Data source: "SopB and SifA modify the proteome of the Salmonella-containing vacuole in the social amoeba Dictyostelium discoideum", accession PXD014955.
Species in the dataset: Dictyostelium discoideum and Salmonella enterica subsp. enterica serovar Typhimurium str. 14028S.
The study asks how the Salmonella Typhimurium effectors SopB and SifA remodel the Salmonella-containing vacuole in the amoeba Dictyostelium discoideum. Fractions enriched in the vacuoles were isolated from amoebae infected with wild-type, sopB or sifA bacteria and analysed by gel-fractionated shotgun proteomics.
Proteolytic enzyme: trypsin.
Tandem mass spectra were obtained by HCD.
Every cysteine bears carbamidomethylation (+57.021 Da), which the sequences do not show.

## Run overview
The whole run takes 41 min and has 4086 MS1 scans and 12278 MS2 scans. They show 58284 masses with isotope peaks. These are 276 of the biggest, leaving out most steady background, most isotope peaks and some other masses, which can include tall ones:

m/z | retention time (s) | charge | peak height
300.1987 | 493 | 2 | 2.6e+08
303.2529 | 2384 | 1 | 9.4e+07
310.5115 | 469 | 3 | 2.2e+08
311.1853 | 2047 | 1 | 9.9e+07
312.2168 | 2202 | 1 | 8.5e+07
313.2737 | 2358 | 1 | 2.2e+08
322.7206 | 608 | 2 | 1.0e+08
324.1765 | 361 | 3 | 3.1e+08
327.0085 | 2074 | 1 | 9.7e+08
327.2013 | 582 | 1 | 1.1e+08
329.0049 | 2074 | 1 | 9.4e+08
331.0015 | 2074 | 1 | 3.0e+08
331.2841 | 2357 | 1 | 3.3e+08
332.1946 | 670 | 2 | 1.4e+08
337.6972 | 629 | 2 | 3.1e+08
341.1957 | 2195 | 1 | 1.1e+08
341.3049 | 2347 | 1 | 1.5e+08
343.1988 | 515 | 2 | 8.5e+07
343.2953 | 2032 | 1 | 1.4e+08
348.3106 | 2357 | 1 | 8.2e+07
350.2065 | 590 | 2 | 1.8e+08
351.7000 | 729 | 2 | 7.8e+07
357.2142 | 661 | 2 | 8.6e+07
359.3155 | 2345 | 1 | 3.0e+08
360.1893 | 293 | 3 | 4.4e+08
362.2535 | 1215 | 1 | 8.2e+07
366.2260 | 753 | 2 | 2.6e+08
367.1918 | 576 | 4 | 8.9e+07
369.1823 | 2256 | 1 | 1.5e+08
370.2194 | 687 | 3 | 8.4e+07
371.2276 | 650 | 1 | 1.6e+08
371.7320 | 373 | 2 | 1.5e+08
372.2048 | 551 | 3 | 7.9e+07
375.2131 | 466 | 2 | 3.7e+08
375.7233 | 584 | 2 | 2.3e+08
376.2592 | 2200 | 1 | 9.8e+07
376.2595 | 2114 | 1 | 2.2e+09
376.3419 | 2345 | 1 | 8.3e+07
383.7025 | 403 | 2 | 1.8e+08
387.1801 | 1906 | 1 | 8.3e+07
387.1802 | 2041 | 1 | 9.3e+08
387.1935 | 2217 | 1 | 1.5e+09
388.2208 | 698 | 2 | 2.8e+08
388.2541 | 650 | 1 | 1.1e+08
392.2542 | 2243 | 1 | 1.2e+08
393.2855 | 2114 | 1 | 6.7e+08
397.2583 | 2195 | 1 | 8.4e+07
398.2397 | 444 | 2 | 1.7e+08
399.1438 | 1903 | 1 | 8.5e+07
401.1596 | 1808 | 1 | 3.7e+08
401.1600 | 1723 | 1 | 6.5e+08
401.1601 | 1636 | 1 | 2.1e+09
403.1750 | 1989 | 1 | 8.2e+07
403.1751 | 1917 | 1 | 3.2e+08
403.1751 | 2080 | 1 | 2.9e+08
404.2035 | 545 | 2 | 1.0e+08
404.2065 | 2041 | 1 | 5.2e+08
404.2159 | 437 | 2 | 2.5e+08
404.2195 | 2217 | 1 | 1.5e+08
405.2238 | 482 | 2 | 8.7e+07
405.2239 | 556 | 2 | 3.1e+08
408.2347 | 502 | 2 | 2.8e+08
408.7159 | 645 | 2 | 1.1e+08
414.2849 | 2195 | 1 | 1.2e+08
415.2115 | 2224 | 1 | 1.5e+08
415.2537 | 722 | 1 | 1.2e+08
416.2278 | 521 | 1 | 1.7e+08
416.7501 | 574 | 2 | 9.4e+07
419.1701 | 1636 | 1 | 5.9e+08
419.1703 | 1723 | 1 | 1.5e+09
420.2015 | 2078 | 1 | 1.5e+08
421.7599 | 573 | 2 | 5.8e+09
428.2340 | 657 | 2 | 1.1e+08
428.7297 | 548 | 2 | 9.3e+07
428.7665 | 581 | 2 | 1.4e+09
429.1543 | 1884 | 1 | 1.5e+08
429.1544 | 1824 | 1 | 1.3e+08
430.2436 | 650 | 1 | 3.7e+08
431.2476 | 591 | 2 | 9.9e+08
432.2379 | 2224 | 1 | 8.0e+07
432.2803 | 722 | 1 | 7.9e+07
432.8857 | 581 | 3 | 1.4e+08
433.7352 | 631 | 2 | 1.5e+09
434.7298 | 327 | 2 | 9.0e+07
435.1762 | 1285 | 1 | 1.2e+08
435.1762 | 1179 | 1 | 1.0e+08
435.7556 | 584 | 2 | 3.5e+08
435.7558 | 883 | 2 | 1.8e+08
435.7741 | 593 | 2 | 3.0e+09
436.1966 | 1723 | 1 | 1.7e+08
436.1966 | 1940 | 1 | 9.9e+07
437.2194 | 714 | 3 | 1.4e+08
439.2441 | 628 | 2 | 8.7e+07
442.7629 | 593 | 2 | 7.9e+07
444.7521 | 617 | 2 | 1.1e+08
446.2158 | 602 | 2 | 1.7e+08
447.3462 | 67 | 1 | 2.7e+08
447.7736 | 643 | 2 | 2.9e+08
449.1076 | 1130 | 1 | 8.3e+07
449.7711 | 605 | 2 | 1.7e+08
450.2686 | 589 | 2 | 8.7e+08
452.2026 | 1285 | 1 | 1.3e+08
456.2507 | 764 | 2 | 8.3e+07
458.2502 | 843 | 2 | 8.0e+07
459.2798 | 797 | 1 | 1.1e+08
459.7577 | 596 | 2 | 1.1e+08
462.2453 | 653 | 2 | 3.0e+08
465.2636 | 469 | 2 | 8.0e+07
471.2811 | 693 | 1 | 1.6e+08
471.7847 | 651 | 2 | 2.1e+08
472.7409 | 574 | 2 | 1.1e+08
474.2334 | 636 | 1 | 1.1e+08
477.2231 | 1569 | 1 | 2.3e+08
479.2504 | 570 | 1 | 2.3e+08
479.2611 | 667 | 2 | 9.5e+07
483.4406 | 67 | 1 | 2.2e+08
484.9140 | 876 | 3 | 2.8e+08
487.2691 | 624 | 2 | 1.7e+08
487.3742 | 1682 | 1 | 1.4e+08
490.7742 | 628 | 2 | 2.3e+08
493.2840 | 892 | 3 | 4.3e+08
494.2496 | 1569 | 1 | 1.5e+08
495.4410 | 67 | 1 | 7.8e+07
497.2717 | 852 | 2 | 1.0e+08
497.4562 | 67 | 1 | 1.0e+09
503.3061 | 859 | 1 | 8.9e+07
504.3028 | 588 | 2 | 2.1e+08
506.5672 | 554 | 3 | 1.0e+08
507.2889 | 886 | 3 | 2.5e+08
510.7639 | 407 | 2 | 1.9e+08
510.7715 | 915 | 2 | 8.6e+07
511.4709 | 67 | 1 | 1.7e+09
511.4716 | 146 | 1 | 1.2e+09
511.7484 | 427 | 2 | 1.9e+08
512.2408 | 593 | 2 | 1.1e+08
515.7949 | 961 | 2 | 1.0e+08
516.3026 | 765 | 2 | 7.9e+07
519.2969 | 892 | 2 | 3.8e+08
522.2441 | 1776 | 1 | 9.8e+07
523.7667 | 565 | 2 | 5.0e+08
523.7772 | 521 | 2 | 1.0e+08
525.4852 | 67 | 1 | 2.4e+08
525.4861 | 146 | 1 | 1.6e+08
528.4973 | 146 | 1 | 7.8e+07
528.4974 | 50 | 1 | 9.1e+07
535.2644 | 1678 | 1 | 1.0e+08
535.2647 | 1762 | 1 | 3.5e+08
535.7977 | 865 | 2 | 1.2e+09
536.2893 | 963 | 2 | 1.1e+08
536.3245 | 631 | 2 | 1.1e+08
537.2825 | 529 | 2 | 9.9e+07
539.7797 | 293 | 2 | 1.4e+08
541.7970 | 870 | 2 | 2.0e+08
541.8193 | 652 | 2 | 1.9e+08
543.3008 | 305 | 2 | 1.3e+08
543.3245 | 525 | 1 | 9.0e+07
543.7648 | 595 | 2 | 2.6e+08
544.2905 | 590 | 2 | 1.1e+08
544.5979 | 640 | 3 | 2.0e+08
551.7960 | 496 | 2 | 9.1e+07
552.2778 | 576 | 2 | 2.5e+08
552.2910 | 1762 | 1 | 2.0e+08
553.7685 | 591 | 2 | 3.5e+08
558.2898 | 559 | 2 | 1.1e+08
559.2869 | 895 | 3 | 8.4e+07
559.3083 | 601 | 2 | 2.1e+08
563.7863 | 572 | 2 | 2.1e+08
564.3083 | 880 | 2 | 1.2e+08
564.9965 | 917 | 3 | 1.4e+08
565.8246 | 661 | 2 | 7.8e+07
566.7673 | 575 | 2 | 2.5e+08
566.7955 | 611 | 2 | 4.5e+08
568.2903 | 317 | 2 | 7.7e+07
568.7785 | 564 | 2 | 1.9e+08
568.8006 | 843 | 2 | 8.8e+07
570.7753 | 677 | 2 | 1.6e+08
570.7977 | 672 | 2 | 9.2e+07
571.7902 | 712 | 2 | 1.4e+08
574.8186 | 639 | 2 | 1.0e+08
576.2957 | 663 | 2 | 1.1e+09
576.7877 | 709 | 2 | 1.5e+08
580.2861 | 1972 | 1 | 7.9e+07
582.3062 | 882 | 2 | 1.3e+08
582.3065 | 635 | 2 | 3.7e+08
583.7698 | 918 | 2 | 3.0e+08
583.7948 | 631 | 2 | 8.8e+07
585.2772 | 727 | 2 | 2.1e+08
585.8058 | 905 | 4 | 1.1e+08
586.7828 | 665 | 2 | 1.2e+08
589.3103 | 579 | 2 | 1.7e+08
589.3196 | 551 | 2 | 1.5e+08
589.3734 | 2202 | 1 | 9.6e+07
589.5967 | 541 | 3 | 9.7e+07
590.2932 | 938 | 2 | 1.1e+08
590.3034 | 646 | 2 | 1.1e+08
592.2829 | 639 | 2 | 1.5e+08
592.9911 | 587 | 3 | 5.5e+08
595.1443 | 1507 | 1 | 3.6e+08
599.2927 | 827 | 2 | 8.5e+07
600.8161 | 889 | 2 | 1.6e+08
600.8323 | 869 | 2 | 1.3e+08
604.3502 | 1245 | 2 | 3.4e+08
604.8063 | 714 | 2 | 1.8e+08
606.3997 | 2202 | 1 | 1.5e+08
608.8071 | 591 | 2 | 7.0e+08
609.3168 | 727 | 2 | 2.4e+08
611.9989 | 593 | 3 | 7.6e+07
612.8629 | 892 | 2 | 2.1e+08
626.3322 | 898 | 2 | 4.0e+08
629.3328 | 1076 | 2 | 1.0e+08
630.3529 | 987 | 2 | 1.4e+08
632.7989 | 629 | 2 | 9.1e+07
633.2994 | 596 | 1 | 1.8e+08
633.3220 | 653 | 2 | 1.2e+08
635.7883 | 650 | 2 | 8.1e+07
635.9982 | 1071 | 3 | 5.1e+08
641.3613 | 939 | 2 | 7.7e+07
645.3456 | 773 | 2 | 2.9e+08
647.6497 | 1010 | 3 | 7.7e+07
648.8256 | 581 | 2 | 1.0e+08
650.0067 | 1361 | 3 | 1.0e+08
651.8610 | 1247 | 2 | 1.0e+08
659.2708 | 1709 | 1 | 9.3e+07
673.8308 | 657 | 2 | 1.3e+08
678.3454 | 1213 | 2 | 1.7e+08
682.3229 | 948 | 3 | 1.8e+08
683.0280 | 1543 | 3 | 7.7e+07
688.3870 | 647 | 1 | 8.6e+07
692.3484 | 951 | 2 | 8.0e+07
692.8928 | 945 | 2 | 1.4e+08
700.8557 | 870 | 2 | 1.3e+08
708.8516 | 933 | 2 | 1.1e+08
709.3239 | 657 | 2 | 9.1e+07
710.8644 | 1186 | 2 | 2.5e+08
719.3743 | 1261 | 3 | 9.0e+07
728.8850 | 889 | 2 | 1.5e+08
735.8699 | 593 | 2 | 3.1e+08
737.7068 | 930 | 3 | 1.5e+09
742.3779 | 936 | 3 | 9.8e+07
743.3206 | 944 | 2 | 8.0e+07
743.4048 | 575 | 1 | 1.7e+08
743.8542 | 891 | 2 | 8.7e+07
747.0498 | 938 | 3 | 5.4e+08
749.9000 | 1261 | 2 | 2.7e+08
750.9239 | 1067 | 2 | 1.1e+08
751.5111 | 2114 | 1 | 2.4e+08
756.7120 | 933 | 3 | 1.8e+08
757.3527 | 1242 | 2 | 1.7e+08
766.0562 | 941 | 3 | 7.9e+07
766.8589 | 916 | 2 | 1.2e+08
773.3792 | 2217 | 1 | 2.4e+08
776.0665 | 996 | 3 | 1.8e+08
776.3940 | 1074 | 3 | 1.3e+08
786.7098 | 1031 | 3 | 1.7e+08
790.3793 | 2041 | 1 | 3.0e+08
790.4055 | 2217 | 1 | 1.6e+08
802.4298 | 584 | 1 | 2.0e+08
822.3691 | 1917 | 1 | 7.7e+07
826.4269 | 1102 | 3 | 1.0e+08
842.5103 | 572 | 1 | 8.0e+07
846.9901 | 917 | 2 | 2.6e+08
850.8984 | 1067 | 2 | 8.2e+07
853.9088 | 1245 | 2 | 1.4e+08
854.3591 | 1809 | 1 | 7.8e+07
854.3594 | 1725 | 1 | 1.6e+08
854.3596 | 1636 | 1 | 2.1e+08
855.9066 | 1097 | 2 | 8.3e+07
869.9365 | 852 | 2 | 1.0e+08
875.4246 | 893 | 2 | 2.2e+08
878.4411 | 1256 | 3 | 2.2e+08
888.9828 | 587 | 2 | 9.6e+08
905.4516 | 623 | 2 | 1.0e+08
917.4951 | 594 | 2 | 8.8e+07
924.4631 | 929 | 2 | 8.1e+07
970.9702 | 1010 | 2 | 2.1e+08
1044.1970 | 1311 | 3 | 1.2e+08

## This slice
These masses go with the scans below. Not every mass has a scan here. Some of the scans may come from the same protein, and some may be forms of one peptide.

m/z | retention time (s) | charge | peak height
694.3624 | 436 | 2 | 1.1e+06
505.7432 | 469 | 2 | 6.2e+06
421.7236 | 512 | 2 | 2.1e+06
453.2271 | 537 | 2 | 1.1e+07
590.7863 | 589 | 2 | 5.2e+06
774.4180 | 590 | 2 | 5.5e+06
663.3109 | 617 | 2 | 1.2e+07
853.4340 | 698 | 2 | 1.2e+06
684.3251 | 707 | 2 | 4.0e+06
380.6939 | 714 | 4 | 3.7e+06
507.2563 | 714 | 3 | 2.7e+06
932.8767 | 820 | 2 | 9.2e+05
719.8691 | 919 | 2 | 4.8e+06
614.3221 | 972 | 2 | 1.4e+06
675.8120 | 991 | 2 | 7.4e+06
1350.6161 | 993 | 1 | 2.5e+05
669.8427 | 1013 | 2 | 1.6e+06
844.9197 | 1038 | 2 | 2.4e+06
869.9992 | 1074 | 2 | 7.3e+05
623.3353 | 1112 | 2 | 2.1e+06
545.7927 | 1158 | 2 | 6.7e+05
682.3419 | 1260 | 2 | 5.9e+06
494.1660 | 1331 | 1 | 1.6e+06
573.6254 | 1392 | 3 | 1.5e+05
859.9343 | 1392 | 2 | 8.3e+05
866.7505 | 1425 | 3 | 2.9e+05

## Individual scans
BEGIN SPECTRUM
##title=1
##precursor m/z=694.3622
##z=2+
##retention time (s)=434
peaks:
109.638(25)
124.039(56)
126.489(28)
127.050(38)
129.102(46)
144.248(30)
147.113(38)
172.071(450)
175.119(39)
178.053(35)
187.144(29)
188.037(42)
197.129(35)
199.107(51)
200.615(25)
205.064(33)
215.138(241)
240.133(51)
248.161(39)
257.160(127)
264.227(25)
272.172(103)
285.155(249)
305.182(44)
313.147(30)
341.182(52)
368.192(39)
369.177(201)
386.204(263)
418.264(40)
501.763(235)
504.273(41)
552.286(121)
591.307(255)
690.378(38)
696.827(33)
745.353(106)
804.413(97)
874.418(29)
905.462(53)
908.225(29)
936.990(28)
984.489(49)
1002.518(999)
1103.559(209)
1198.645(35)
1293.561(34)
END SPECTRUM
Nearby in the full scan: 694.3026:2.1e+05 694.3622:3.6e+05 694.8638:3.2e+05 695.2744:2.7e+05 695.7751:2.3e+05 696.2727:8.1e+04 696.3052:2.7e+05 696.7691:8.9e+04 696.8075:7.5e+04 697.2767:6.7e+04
Peaks accounted for:
y1	147.113
y2	248.161
y4	504.273
y5	591.307
y6	690.378
y7	804.413
y8	905.462
y9	1002.518
y9^2	501.763
y10	1103.559
y10^2	552.286
b2	172.071
b3	285.155
b4	386.204
y1-18	129.102
y11-18	1198.645
b4-18	368.192
b4-17	369.177
a3	257.160
int. IT-28	187.144
int. IT-18	197.129
int. TP	199.107
int. IT	215.138
int. PTN	313.147
Top candidate: GNITPTNVSQQTK 0.99
Source protein: Major sperm protein domain-containing protein (DDB_G0278773, Q54XS7)

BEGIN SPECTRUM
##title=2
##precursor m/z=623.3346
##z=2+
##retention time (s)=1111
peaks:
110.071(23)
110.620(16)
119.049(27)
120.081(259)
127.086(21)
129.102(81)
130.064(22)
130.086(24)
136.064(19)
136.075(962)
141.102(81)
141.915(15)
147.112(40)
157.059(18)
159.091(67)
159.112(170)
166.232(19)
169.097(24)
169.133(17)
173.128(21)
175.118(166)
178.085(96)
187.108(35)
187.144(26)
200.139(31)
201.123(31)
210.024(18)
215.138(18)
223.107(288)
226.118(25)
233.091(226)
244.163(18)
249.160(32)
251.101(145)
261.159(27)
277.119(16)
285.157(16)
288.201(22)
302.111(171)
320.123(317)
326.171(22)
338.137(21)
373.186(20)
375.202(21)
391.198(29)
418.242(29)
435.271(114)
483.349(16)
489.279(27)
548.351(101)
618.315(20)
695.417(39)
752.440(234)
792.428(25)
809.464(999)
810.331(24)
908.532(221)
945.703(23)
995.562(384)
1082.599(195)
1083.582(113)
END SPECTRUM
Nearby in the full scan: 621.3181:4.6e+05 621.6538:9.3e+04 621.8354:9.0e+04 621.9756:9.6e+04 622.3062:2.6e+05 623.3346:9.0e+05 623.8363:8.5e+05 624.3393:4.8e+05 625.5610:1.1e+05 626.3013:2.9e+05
Peaks accounted for:
y1	175.118
y2	288.201
y3	435.271
y4	548.351
y5	695.417
y6	752.440
y7	809.464
y8	908.532
y9	995.562
y10	1082.599
b2	251.101
b3	338.137
y3-17	418.242
y7-17	792.428
y9-18^2	489.279
b2-18	233.091
b3-18	320.123
a2	223.107
int. SV-28	159.112
int. SV-18	169.097
int. SV	187.108
int. FI	261.159
int. GGFI	375.202
immonium F	120.081
immonium Y	136.075
Top candidate: YSSVGGFIFLR 0.99
Source protein: Regulator of chromosome condensation domain-containing protein (DDB_G0269934, Q55CR5)

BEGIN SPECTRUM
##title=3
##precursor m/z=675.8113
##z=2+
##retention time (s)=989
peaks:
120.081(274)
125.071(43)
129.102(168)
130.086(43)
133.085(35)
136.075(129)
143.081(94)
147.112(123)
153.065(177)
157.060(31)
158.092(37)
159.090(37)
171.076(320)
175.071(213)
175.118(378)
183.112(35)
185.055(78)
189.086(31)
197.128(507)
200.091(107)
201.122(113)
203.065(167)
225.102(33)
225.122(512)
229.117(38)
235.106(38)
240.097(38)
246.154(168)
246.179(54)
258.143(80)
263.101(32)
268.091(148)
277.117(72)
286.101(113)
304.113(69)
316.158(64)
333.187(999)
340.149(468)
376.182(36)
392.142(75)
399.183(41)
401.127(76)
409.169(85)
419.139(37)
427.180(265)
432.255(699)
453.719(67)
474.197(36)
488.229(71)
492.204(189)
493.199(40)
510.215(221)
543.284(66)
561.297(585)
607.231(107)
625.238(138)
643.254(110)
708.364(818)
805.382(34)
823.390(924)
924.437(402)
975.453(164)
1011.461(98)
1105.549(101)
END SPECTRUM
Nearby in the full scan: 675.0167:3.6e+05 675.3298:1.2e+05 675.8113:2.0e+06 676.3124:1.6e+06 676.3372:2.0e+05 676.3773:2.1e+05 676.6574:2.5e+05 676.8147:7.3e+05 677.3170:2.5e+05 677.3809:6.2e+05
Peaks accounted for:
y1	175.118
y2	246.154
y3	333.187
y4	432.255
y5	561.297
y6	708.364
y7	823.390
y8	924.437
y9	1011.461
b2	225.122
b3	340.149
b4	427.180
b6	643.254
y1-17	158.092
y3-17	316.158
y5-18	543.284
y7-18	805.382
y8-18^2	453.719
b4-18	409.169
b5-18	510.215
b6-18	625.238
a2	197.128
a4	399.183
int. ST-18	171.076
int. DS-28	175.071
int. DS-18	185.055
int. ST	189.086
int. LD-28	201.122
int. DS	203.065
int. LD	229.117
int. DF-28	235.106
int. VSA	258.143
int. DF	263.101
int. FE	277.117
int. DST-18	286.101
int. DST	304.113
int. FEV	376.182
int. DFE	392.142
int. DSTD	419.139
immonium F	120.081
Top candidate: [-17.0265]-QLDSTDFEVSAR 0.99
Source protein: Eukaryotic translation initiation factor 3 subunit I (eif3I, Q54MT0)

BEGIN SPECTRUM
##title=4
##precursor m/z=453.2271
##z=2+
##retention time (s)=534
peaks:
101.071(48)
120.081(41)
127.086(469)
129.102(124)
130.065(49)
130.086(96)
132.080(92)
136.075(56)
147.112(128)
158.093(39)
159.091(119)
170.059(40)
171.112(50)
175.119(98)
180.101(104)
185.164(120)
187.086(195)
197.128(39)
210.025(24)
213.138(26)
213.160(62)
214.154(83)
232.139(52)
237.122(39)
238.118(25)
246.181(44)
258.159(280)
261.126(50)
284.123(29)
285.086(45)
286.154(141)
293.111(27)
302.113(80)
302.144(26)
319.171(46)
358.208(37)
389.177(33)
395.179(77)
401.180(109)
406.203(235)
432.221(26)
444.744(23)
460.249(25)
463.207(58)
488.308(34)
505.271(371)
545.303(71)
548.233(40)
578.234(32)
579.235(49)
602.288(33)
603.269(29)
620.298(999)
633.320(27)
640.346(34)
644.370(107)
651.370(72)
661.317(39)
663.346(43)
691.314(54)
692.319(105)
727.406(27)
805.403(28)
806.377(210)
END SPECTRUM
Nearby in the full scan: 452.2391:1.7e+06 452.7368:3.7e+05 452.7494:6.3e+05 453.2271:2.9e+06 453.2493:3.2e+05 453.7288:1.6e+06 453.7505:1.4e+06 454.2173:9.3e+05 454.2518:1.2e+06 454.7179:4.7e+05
Peaks accounted for:
y1	175.119
y2	232.139
y3	319.171
y4	406.203
y5	505.271
y6	620.298
y7	806.377
b2	286.154
b3	401.180
y1-17	158.093
y3-17	302.144
y4-17	389.177
y6-18	602.288
y6-17	603.269
y7-17^2	395.179
a2	258.159
int. WD	302.113
immonium W	159.091
Top candidate: VWDVSSGR 0.99
Source protein: Eukaryotic translation initiation factor 3 subunit I (eif3I, Q54MT0)

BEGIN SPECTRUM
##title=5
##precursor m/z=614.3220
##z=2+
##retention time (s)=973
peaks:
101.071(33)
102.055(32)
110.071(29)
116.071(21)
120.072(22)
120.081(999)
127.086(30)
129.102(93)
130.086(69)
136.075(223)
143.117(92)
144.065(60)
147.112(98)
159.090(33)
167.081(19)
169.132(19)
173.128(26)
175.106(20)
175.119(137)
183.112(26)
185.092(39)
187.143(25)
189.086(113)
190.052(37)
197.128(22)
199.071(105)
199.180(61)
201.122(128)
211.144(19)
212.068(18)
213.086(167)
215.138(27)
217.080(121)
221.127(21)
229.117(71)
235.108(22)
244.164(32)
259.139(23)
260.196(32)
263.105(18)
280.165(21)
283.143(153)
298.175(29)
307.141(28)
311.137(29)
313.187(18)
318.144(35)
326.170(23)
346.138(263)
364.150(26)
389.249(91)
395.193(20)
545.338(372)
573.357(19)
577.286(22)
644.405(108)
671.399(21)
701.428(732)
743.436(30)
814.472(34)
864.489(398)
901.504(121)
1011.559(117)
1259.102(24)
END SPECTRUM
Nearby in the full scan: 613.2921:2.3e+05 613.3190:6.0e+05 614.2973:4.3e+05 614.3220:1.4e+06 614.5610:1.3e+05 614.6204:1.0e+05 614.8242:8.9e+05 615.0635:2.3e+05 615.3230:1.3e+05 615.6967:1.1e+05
Peaks accounted for:
y1	175.119
y3	389.249
y5	545.338
y6	644.405
y7	701.428
y8	864.489
y9	1011.559
b2	217.080
b3	364.150
y2-17	259.139
b2-18	199.071
b3-18	346.138
a2	189.086
int. LT-28	187.143
int. LT-18	197.128
int. LT	215.138
int. FY-28	283.143
int. FY	311.137
int. GVGV	313.187
immonium F	120.081
immonium Y	136.075
Top candidate: DTFYGVGVLTR 0.99
Source protein: Dolichyl-diphosphooligosaccharide--protein glycosyltransferase subunit swp1 (swp1, Q54HG9)

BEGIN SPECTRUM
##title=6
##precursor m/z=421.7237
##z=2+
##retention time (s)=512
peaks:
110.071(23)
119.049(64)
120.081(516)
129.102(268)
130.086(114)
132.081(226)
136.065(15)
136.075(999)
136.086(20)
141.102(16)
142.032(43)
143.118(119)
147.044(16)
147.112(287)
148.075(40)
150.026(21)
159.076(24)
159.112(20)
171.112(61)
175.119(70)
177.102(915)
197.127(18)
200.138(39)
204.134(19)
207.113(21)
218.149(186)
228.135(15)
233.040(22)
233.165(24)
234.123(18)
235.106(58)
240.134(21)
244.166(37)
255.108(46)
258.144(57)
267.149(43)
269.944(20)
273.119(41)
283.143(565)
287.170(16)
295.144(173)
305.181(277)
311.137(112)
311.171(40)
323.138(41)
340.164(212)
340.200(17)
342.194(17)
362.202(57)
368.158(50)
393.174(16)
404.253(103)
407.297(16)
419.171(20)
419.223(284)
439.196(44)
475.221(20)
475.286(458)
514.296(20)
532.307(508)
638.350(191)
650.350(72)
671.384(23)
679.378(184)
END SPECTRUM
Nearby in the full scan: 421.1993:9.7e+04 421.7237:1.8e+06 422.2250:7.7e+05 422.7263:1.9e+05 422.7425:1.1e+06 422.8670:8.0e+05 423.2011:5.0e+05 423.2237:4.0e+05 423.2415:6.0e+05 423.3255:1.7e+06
Peaks accounted for:
y1	147.112
y2	218.149
y3	305.181
y4	362.202
y5	419.223
y6	532.307
y7	679.378
b2	311.137
y1-18	129.102
y1-17	130.086
y2-18	200.138
y3-18	287.170
y6-18	514.296
y6-17^2	258.144
a2	283.143
int. IG-28	143.118
int. SA	159.076
int. IG	171.112
int. IGG	228.135
int. GGSA	273.119
immonium F	120.081
immonium Y	136.075
Top candidate: YFIGGSAK 0.99
Source protein: Acyl-coenzyme A oxidase (DDB_G0277477, Q8MMS1)

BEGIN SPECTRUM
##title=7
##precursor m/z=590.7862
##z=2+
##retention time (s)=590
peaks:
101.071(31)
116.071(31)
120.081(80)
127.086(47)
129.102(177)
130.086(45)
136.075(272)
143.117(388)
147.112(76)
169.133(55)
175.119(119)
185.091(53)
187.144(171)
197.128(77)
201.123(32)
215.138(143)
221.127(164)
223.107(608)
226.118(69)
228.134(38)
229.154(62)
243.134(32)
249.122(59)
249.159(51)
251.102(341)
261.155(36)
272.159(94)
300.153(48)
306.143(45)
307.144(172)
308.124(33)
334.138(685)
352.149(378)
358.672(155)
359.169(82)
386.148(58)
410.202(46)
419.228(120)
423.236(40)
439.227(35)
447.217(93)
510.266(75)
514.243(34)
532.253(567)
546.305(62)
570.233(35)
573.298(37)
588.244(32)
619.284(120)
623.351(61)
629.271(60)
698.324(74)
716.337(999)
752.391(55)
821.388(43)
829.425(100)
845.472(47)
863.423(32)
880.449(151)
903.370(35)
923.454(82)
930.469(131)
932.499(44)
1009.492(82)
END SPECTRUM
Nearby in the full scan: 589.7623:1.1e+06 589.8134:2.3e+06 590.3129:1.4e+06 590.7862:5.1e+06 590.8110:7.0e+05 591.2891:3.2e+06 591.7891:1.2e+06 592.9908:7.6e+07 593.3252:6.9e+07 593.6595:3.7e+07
Peaks accounted for:
y1	147.112
y2	307.144
y4	532.253
y5	619.284
y6	716.337
y6^2	358.672
y7	829.425
y8	930.469
b2	251.102
b3	352.149
y1-18	129.102
y1-17	130.086
y4-18	514.243
y6-18	698.324
b3-18	334.138
a2	223.107
int. PS	185.091
int. TL-28	187.144
int. TL-18	197.128
int. TL	215.138
int. PQ	226.118
int. PQC	386.148
int. PSPQ	410.202
int. PSPQC	570.233
immonium Q	101.071
immonium Y	136.075
Top candidate: SYTLPSPQCK 0.99
Source protein: Eukaryotic translation initiation factor 3 subunit I (eif3I, Q54MT0)

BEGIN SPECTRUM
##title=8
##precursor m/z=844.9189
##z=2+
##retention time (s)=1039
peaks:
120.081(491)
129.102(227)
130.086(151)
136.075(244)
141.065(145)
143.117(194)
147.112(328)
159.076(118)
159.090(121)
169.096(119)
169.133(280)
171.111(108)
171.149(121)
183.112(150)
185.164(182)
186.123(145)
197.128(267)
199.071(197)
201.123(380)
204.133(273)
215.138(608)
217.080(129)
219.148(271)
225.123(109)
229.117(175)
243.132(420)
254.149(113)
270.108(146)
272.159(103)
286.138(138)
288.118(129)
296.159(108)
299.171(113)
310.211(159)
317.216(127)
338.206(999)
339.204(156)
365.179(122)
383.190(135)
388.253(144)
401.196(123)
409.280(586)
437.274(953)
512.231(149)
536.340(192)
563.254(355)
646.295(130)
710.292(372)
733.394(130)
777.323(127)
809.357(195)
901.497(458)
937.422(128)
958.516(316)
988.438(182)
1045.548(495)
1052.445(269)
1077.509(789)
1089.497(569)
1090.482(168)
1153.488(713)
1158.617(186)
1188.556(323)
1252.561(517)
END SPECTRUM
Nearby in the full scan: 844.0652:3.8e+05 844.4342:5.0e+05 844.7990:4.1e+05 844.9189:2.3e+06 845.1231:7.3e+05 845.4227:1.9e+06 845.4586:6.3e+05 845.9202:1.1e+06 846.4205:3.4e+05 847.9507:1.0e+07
Peaks accounted for:
y1	147.112
y5	563.254
y6	710.292
y7	809.357
y8	937.422
y9	1052.445
y10	1153.488
y11	1252.561
b2	225.123
b3	338.206
b4	437.274
b5	536.340
y1-18	129.102
y1-17	130.086
y2-17	201.123
y6-64	646.295
y10-64	1089.497
y11-64	1188.556
a2	197.128
a3	310.211
a4	409.280
Top candidate: [-17.0265]-QILVVTDQVM[+15.9949]GCQAK 0.99
Source protein: Eukaryotic translation initiation factor 3 subunit I (eif3I, Q54MT0)

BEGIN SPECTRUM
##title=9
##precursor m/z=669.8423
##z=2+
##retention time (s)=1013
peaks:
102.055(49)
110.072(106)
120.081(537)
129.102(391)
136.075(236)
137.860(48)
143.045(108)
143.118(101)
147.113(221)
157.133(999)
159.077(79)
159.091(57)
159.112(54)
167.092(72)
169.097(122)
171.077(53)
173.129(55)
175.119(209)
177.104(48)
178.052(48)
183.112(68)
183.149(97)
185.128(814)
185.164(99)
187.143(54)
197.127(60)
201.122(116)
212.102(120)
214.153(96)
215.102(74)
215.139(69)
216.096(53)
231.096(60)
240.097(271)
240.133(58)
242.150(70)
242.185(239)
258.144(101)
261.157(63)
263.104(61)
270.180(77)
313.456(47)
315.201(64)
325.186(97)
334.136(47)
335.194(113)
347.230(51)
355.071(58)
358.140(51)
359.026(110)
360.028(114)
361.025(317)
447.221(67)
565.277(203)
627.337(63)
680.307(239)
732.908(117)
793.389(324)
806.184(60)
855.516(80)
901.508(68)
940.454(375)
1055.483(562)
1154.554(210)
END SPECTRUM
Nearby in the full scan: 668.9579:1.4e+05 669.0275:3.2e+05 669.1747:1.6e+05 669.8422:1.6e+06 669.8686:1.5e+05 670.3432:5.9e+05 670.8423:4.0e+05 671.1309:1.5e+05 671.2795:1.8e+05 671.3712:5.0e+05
Peaks accounted for:
y1	147.113
y3	335.194
y5	565.277
y6	680.307
y7	793.389
y8	940.454
y9	1055.483
y10	1154.554
b2	185.128
y1-18	129.102
a2	157.133
int. VD	215.102
int. TE	231.096
int. FL	261.157
immonium E	102.055
immonium F	120.081
Top candidate: ALVDFLDTETSK 0.99
Source protein: Major vault protein (DDB_G0282033, Q54T29)

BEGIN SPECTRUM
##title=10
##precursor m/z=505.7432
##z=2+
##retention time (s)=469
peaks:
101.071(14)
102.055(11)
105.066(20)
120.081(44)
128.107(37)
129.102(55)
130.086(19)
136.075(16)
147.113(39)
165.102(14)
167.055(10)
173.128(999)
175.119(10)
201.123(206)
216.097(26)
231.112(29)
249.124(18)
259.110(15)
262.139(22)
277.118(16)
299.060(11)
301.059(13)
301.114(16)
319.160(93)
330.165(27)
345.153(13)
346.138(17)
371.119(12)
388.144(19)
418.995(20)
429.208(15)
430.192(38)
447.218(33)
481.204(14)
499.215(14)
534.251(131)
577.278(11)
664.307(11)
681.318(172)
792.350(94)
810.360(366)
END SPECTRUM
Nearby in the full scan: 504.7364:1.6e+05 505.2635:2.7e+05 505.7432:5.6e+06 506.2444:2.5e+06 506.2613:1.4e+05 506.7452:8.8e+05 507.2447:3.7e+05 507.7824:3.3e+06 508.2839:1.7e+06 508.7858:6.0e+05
Peaks accounted for:
y1	147.113
y2	262.139
y3	319.160
y4	447.218
y5	534.251
y6	681.318
y7	810.360
b2	201.123
b3	330.165
y1-18	129.102
y1-17	130.086
y4-18	429.208
y4-17	430.192
y7-18	792.350
a2	173.128
int. SQ	216.097
int. EF-28	249.124
int. EF	277.118
int. QGD	301.114
int. SQGD	388.144
immonium Q	101.071
immonium E	102.055
immonium F	120.081
Top candidate: SIEFSQGDK 0.99
Source protein: Eukaryotic translation initiation factor 3 subunit I (eif3I, Q54MT0)

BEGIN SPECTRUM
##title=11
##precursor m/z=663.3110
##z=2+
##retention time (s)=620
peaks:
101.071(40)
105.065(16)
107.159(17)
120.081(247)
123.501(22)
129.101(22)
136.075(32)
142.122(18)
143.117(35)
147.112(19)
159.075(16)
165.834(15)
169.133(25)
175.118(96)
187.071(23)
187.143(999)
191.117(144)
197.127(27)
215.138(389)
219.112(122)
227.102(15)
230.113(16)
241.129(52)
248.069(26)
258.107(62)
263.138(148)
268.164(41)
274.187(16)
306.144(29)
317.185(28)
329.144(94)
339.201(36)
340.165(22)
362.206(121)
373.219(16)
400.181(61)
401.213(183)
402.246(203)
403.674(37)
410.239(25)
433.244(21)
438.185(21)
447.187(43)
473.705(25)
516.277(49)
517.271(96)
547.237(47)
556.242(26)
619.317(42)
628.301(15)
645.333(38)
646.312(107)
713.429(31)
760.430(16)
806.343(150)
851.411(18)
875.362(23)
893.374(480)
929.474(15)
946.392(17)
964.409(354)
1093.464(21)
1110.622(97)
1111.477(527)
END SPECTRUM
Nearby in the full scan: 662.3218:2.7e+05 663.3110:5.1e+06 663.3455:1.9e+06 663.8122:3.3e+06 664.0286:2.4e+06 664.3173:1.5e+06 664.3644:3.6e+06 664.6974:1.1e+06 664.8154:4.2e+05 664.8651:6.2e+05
Peaks accounted for:
y1	175.118
y2	274.187
y4	402.246
y5	517.271
y6	646.312
y7	806.343
y7^2	403.674
y8	893.374
y8^2	447.187
y9	964.409
y10	1111.477
y10^2	556.242
b2	215.138
b3	362.206
b4	433.244
y6-18	628.301
y8-18	875.362
y8-18^2	438.185
y9-18	946.392
y9-18^2	473.705
y10-18	1093.464
y10-18^2	547.237
b2-18	197.127
a2	187.143
int. AS	159.075
int. FA-28	191.117
int. FA	219.112
int. SC	248.069
int. FAS	306.144
immonium F	120.081
Top candidate: TIFASCEDGAVR 0.99
Source protein: Eukaryotic translation initiation factor 3 subunit I (eif3I, Q54MT0)

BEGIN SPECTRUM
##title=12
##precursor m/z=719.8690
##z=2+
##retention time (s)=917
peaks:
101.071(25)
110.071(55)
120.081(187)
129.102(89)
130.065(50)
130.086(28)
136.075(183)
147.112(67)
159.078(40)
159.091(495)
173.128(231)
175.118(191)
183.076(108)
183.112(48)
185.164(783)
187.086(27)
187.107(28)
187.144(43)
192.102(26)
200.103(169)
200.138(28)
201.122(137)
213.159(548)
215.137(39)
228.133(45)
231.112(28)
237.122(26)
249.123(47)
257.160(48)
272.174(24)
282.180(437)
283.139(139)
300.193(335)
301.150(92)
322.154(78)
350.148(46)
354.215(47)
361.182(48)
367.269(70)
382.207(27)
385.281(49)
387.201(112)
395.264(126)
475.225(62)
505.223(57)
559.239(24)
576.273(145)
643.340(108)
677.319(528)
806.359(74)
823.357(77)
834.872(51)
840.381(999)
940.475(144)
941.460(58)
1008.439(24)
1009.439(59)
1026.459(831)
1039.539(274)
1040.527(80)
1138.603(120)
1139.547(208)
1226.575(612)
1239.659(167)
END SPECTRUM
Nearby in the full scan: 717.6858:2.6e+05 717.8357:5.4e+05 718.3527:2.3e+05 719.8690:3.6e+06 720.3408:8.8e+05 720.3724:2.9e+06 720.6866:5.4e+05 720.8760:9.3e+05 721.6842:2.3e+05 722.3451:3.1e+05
Peaks accounted for:
y1	175.118
y3	361.182
y4	475.225
y5	576.273
y6	677.319
y7	840.381
y8	1026.459
y9	1139.547
y10	1226.575
b2	213.159
b3	300.193
y7-17	823.357
y8-17	1009.439
y8-17^2	505.223
b3-18	282.180
b4-18	395.264
a2	185.164
int. SL-28	173.128
int. SL-18	183.112
int. VS	187.107
int. SL	201.122
int. WY-28	322.154
int. WY	350.148
int. SLW	387.201
immonium Y	136.075
immonium W	159.091
Top candidate: LVSLWYTTNGER 0.99
Source protein: Eukaryotic translation initiation factor 3 subunit I (eif3I, Q54MT0)

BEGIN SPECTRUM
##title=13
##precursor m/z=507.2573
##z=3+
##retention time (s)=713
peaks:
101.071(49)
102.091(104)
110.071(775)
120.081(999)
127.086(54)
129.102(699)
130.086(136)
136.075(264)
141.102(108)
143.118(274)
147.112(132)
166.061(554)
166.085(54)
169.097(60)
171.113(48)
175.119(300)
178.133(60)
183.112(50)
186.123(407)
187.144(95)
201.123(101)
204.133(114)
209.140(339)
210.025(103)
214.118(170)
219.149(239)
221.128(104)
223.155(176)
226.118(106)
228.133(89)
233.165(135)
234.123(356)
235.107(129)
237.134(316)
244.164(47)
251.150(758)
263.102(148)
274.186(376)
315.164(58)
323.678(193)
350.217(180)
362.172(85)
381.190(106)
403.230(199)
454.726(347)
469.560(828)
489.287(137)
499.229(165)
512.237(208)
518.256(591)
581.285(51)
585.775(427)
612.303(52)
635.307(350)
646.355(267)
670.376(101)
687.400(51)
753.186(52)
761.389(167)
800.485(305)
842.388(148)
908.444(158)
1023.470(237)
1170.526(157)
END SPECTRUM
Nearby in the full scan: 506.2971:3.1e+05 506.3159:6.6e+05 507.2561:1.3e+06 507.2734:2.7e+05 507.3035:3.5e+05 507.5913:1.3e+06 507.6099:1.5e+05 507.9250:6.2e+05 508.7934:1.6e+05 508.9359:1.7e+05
Peaks accounted for:
y1	175.119
y2	274.186
y3	403.230
y4	518.256
y5	646.355
y5^2	323.678
y6^2	381.190
y7	908.444
y7^2	454.726
y8	1023.470
y8^2	512.237
y9	1170.526
y9^2	585.775
y10^2	635.307
y11^3	469.560
b2	251.150
b3	350.217
b5	612.303
y5-17^2	315.164
a2	223.155
int. HV-28	209.140
int. FD-28	235.107
int. HV	237.134
int. FD	263.102
int. VFD	362.172
int. HVFD	499.229
immonium H	110.071
immonium F	120.081
Top candidate: IHVFDFDKDEVR 0.99
Source protein: Eukaryotic translation initiation factor 3 subunit I (eif3I, Q54MT0)

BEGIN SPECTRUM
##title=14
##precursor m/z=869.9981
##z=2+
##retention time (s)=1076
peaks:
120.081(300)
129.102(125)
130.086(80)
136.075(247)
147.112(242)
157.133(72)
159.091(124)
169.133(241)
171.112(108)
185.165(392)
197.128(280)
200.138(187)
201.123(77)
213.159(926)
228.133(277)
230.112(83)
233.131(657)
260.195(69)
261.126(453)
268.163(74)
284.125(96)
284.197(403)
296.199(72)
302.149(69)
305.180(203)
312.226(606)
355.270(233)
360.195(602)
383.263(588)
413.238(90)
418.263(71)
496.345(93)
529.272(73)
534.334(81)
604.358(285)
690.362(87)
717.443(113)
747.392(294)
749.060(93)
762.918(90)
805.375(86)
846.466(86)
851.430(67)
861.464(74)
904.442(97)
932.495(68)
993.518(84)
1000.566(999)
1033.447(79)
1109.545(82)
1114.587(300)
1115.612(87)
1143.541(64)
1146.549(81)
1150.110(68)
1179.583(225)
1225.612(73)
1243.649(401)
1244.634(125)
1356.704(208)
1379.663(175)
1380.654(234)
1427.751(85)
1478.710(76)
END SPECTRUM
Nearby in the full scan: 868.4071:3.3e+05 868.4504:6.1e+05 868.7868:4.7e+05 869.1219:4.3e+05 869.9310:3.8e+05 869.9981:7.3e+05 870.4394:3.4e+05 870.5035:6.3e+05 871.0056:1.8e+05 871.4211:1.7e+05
Peaks accounted for:
y1	147.112
y3	305.180
y4	418.263
y6	604.358
y7	717.443
y10	1000.566
y11	1114.587
y12	1243.649
y13	1356.704
y14	1427.751
b2	213.159
b3	312.226
b4	383.263
b5	496.345
y1-18	129.102
y1-17	130.086
y2-18	200.138
y2-17	201.123
a2	185.165
a4	355.270
int. IVA	284.197
int. VAIE	413.238
Top candidate: VIVAIENPADISVISAK 0.99
Source protein: Small ribosomal subunit protein uS2 (rpsA, Q55BY1)

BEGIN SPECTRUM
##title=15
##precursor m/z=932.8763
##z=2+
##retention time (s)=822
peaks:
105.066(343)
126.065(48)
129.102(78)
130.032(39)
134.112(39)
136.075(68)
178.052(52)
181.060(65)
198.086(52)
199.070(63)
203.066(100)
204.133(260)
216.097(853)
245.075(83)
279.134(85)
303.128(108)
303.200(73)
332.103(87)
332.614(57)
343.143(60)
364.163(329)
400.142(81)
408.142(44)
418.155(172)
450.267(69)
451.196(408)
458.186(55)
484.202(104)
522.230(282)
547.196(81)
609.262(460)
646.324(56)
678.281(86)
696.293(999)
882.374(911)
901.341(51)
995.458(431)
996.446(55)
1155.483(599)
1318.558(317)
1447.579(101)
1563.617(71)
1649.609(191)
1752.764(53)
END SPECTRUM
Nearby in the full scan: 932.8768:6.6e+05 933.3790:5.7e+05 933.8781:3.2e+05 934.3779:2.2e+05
Peaks accounted for:
y2	204.133
y3	364.163
y4	451.196
y5	522.230
y6	609.262
y7	696.293
y8	882.374
y9	995.458
y10	1155.483
y11	1318.558
y12	1447.579
b2	216.097
b3	303.128
b4	418.155
b5	547.196
y1-18	129.102
y7-18	678.281
b2-18	198.086
b2-17	199.070
b4-18	400.142
int. SD	203.066
int. DE	245.075
immonium Y	136.075
Top candidate: SQSDEYCLWSSASCGK 0.99
Source protein: Comitin (comA, Q03380)

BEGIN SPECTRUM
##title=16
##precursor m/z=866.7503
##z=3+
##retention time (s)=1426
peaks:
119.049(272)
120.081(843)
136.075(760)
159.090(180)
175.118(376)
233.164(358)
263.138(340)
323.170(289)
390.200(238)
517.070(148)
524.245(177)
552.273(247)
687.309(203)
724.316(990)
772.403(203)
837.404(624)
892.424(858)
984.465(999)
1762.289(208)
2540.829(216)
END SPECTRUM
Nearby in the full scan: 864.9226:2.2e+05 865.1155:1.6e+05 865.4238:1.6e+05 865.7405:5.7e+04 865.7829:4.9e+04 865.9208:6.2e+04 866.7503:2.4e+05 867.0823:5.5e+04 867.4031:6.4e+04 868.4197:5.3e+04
Peaks accounted for:
y1	175.118
y4	552.273
y6	724.316
y7	837.404
y8	984.465
y15^2	892.424
b3	390.200
a2	233.164
int. YV	263.138
int. PPQ	323.170
int. PPQSN	524.245
immonium F	120.081
immonium Y	136.075
Top candidate: LFEYGGFPPQSNYLFLGDYVDR isolated at M+1 0.90
Source protein: Serine/threonine-protein phosphatase PP1 (pppB, O15757)

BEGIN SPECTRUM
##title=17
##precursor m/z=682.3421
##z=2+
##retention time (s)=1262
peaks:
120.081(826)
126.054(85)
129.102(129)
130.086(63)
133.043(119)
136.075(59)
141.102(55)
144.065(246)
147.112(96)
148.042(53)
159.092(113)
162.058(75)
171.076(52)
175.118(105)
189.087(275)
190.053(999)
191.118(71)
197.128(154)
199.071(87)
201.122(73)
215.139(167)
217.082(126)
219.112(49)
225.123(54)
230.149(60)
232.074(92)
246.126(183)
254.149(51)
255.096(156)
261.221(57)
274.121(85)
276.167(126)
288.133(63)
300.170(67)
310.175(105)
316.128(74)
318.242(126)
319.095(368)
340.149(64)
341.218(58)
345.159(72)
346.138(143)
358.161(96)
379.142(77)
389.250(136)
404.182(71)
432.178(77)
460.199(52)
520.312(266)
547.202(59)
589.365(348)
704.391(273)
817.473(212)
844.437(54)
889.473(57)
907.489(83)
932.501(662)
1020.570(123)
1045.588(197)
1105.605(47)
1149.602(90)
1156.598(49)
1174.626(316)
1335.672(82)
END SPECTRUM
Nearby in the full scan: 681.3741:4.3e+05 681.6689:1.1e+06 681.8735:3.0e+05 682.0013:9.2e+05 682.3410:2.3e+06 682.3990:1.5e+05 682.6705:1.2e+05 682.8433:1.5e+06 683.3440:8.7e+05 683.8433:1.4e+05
Peaks accounted for:
y1	175.118
y2	276.167
y3	389.250
y5	589.365
y6	704.391
y7	817.473
y8	932.501
y9	1045.588
y10	1174.626
b1	190.053
b2	319.095
b3	432.178
b4	547.202
b2-64	255.096
a1	162.058
a3	404.182
int. IT-18	197.128
int. SI	201.122
int. IT	215.139
int. EID-18	340.149
int. EID	358.161
Top candidate: [+42.0106]-M[+15.9949]EIDLDSIITR 0.99
Source protein: Serine/threonine-protein phosphatase PP1 (pppB, O15757)

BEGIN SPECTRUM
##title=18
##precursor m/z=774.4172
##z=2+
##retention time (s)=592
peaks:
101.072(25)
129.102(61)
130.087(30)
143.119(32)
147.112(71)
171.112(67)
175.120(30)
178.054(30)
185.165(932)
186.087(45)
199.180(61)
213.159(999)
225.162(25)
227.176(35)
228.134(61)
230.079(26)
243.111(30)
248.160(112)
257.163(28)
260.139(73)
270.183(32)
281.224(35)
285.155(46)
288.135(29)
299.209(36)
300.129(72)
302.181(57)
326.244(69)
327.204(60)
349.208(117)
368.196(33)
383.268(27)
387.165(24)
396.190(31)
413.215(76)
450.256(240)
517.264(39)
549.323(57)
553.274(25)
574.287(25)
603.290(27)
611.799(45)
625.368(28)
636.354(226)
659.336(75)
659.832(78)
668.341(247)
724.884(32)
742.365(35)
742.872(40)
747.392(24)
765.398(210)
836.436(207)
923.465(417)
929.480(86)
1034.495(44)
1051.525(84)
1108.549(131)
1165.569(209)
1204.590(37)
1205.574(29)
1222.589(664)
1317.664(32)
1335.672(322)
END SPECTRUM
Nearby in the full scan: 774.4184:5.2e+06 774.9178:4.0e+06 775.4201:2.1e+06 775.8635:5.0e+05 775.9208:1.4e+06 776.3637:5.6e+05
Peaks accounted for:
y1	147.112
y2	248.160
y3	349.208
y4	450.256
y5	549.323
y6	636.354
y7	765.398
y8	836.436
y9	923.465
y10	1051.525
y11	1108.549
y12	1165.569
y13	1222.589
y13^2	611.799
y14	1335.672
y14^2	668.341
y15^2	724.884
b2	213.159
b3	326.244
b4	383.268
b7	625.368
y1-18	129.102
y1-17	130.087
y7-18	747.392
y10-17	1034.495
y10-18^2	517.264
y12-18^2	574.287
y13-18	1204.590
y13-17	1205.574
y13-17^2	603.290
y14-18	1317.664
y14-18^2	659.336
y14-17^2	659.832
a2	185.165
int. LG-28	143.119
int. LG	171.112
int. GQ	186.087
int. IL-28	199.180
int. IL	227.176
int. LGG	228.134
int. GGQ	243.111
int. LGGG	285.155
int. GGGQ	300.129
immonium Q	101.072
Top candidate: VILGGGQSAESVTTTK 0.99
Source protein: Eukaryotic translation initiation factor 3 subunit I (eif3I, Q54MT0)

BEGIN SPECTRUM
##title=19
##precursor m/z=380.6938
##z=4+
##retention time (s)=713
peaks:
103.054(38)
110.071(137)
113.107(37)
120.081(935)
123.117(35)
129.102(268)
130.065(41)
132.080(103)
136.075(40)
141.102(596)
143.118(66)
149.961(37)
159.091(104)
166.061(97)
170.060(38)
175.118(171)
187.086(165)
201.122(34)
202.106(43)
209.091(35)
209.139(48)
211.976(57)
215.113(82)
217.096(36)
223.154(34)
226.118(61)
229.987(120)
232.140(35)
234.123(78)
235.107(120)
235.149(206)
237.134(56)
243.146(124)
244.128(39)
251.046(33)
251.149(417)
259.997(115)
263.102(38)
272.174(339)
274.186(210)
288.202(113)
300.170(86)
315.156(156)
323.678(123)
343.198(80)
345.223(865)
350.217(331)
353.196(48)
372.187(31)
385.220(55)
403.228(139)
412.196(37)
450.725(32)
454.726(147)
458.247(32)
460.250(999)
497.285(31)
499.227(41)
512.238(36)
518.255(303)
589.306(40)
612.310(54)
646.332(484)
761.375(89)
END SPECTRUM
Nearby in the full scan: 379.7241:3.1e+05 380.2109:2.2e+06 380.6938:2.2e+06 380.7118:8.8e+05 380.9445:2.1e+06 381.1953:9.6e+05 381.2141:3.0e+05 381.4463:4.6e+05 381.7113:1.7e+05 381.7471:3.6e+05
The same neutral mass as scan 13, at another charge and at about the same time. Shared peaks include scan 13's b5, y1, y2, y3, y4, y5^2, y7^2 and y8^2.
Peaks accounted for:
y1	175.118
y2	274.186
y3	403.228
y4	518.255
y5^2	323.678
y6	761.375
y7^2	454.726
y8^2	512.238
b2	251.149
b3	350.217
b4	497.285
b5	612.310
y3-18	385.220
y6-18^2	372.187
a2	223.154
int. HVFD	499.227
immonium H	110.071
immonium F	120.081
Top candidate: IHVFDFDKDEVR 0.99
Source protein: Eukaryotic translation initiation factor 3 subunit I (eif3I, Q54MT0)

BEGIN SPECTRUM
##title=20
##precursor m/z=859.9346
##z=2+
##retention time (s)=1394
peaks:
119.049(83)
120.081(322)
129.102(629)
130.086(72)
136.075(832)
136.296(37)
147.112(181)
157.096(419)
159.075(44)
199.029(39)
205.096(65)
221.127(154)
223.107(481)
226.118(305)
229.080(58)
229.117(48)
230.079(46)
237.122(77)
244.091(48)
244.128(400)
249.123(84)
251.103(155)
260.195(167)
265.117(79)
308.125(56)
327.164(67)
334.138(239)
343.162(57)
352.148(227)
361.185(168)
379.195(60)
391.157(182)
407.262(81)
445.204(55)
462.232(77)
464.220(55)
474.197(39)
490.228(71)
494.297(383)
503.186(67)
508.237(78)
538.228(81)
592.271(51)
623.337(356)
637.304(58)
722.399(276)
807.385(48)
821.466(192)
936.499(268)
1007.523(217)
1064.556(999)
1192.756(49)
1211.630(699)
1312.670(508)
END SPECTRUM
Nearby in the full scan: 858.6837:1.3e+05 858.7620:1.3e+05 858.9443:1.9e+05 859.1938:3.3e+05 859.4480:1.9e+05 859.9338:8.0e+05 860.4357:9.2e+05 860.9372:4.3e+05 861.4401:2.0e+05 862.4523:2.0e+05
Peaks accounted for:
y1	147.112
y2	260.195
y3	407.262
y4	494.297
y5	623.337
y6	722.399
y7	821.466
y8	936.499
y10	1064.556
y11	1211.630
y12	1312.670
b2	157.096
b3	244.128
b5	508.237
y1-17	130.086
b3-18	226.118
b5-18	490.228
a2	129.102
int. FG	205.096
int. TF-28	221.127
int. SY-28	223.107
int. VE	229.117
int. YT-28	237.122
int. GAD	244.091
int. TF	249.123
int. SY	251.103
int. YT	265.117
int. SYT-18	334.138
int. GADV	343.162
int. SYT	352.148
int. FGAD	391.157
immonium F	120.081
immonium Y	136.075
Top candidate: GVSYTFGADVVESFLK 0.99
Source protein: Serine/threonine-protein phosphatase PP1 (pppB, O15757)

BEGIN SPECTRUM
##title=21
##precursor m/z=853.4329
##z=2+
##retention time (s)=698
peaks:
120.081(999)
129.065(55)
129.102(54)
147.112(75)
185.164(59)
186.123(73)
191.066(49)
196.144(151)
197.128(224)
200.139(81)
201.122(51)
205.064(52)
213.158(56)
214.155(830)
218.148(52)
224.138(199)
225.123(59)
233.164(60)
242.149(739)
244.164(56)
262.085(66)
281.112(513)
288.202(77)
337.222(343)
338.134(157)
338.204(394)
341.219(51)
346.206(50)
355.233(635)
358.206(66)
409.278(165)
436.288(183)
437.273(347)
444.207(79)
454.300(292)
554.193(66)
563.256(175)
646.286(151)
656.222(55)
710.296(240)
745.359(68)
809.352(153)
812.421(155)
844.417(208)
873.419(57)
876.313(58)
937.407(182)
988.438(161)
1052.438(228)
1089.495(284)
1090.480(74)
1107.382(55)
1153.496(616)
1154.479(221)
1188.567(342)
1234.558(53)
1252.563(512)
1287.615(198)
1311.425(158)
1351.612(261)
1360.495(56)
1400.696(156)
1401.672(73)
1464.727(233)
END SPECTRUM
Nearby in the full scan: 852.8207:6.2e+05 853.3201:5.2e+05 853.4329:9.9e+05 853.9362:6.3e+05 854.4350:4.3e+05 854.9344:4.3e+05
Relative to scan 8, the neutral mass is about 17.03 Da heavier. Recurring here: that scan's y1, y5, y6, y7, y8, y9, y10 and y11. Shifted by that mass: scan 8's b2 to 242.149, b3 to 355.233, b4 to 454.300.
Peaks accounted for:
y1	147.112
y2	218.148
y3	346.206
y5	563.256
y6	710.296
y7	809.352
y8	937.407
y9	1052.438
y10	1153.496
y11	1252.563
y12	1351.612
y13	1464.727
b2	242.149
b3	355.233
b4	454.300
y1-18	129.102
y2-18	200.139
y2-17	201.122
y7-64	745.359
y8-64	873.419
y10-64	1089.495
y11-64	1188.567
y11-18	1234.558
b2-18	224.138
b2-17	225.123
b3-18	337.222
b3-17	338.204
b4-18	436.288
b4-17	437.273
a2	214.155
precursor-18^2	844.417
int. LV-28	185.164
int. M[+15.9949]G	205.064
int. LV	213.158
int. VTDQ	444.207
Top candidate: QILVVTDQVM[+15.9949]GCQAK 0.99
Source protein: Eukaryotic translation initiation factor 3 subunit I (eif3I, Q54MT0)

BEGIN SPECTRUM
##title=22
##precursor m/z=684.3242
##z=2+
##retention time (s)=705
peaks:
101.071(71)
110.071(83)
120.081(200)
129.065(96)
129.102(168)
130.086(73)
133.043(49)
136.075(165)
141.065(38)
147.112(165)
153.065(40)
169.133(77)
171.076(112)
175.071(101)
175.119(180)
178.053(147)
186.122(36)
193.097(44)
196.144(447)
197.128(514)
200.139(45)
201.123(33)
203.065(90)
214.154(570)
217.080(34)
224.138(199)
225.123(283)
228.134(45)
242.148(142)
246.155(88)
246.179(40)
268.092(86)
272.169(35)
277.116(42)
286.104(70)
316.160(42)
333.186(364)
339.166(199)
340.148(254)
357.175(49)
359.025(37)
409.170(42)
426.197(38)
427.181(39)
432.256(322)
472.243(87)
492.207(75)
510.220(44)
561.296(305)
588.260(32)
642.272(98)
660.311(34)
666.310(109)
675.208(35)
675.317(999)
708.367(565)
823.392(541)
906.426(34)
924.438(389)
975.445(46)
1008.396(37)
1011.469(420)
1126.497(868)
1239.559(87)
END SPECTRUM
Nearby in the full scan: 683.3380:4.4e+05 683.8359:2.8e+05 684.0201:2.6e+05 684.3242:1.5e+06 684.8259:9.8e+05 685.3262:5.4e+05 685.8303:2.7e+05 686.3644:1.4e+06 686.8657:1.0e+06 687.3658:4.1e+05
Compared with scan 3, the neutral mass is about 17.03 Da heavier. The peaks in common include that scan's y2, y3, y4, y5, y6, y7, y8 and y9. Moved by the same mass: scan 3's b2 to 242.148, b3 to 357.175.
Peaks accounted for:
y1	175.119
y2	246.155
y3	333.186
y4	432.256
y5	561.296
y6	708.367
y7	823.392
y8	924.438
y9	1011.469
y10	1126.497
b2	242.148
b3	357.175
y3-17	316.160
y8-18	906.426
b2-18	224.138
b2-17	225.123
b3-18	339.166
b3-17	340.148
b4-18	426.197
b4-17	427.181
b6-18	642.272
a1	101.071
a2	214.154
precursor-18^2	675.317
int. DS-28	175.071
int. DS	203.065
int. TD	217.080
int. FE	277.116
immonium F	120.081
Top candidate: QLDSTDFEVSAR 0.99
Source protein: Eukaryotic translation initiation factor 3 subunit I (eif3I, Q54MT0)

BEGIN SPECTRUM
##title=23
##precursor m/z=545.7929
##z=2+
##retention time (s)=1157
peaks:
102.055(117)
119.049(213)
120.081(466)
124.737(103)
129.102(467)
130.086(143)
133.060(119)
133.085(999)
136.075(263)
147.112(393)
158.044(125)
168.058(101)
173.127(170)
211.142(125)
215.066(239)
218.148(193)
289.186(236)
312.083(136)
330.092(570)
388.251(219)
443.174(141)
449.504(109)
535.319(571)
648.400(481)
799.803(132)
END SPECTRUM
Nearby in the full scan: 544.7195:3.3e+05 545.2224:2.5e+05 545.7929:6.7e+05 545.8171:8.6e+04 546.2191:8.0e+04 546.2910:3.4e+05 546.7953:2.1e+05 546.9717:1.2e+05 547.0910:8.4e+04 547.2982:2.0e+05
Peaks accounted for:
y1	147.112
y2	218.148
y3	289.186
y4	388.251
y5	535.319
y6	648.400
b1	158.044
b2	215.066
b3	330.092
b4	443.174
y1-18	129.102
y1-17	130.086
b3-18	312.083
immonium E	102.055
immonium F	120.081
Top candidate: [+27.9949]-EGDLLFVAAK 0.90
Source protein: Eukaryotic translation initiation factor 3 subunit I (eif3I, Q54MT0)

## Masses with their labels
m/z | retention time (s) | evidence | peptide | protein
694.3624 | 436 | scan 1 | GNITPTNVSQQTK | Major sperm protein domain-containing protein (Q54XS7)
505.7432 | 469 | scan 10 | SIEFSQGDK | eif3I
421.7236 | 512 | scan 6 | YFIGGSAK | Acyl-coenzyme A oxidase (Q8MMS1)
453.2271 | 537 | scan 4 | VWDVSSGR | eif3I
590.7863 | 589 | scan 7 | SYTLPSPQCK | eif3I
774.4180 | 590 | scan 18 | VILGGGQSAESVTTTK | eif3I
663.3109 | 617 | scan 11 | TIFASCEDGAVR | eif3I
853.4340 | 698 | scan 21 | QILVVTDQVM[+15.9949]GCQAK | eif3I
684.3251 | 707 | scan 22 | QLDSTDFEVSAR | eif3I
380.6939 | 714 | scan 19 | IHVFDFDKDEVR | eif3I
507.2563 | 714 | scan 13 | IHVFDFDKDEVR | eif3I
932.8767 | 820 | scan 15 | SQSDEYCLWSSASCGK | comA
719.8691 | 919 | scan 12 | LVSLWYTTNGER | eif3I
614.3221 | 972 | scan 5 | DTFYGVGVLTR | swp1
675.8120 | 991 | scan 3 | [-17.0265]-QLDSTDFEVSAR | eif3I
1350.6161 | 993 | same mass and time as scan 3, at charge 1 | [-17.0265]-QLDSTDFEVSAR | eif3I
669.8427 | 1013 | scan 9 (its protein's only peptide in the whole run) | ALVDFLDTETSK | Major vault protein (Q54T29) (rests on one peptide)
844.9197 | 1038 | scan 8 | [-17.0265]-QILVVTDQVM[+15.9949]GCQAK | eif3I
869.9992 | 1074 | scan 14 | VIVAIENPADISVISAK | rpsA
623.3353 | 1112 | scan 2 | YSSVGGFIFLR | Regulator of chromosome condensation domain-containing protein (Q55CR5)
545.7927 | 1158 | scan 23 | [+27.9949]-EGDLLFVAAK | eif3I
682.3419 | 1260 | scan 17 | [+42.0106]-M[+15.9949]EIDLDSIITR | pppB
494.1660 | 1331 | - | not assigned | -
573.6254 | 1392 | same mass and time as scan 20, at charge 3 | GVSYTFGADVVESFLK | pppB
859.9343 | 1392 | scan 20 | GVSYTFGADVVESFLK | pppB
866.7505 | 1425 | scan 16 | LFEYGGFPPQSNYLFLGDYVDR isolated at M+1 | pppB

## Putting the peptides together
- Scans 3, 4, 7, 8, 10, 11, 12, 13, 18, 19, 21, 22 and 23: 10 peptides of Eukaryotic translation initiation factor 3 subunit I (eif3I, Q54MT0). These scans cover residues 21-30, 33-44, 77-132, 137-146, 158-169 and 242-257 of its 331 residues.
- Scans 16, 17 and 20: 3 peptides of Serine/threonine-protein phosphatase PP1 (pppB, O15757). These scans cover residues 1-11, 71-92 and 218-233 of its 321 residues.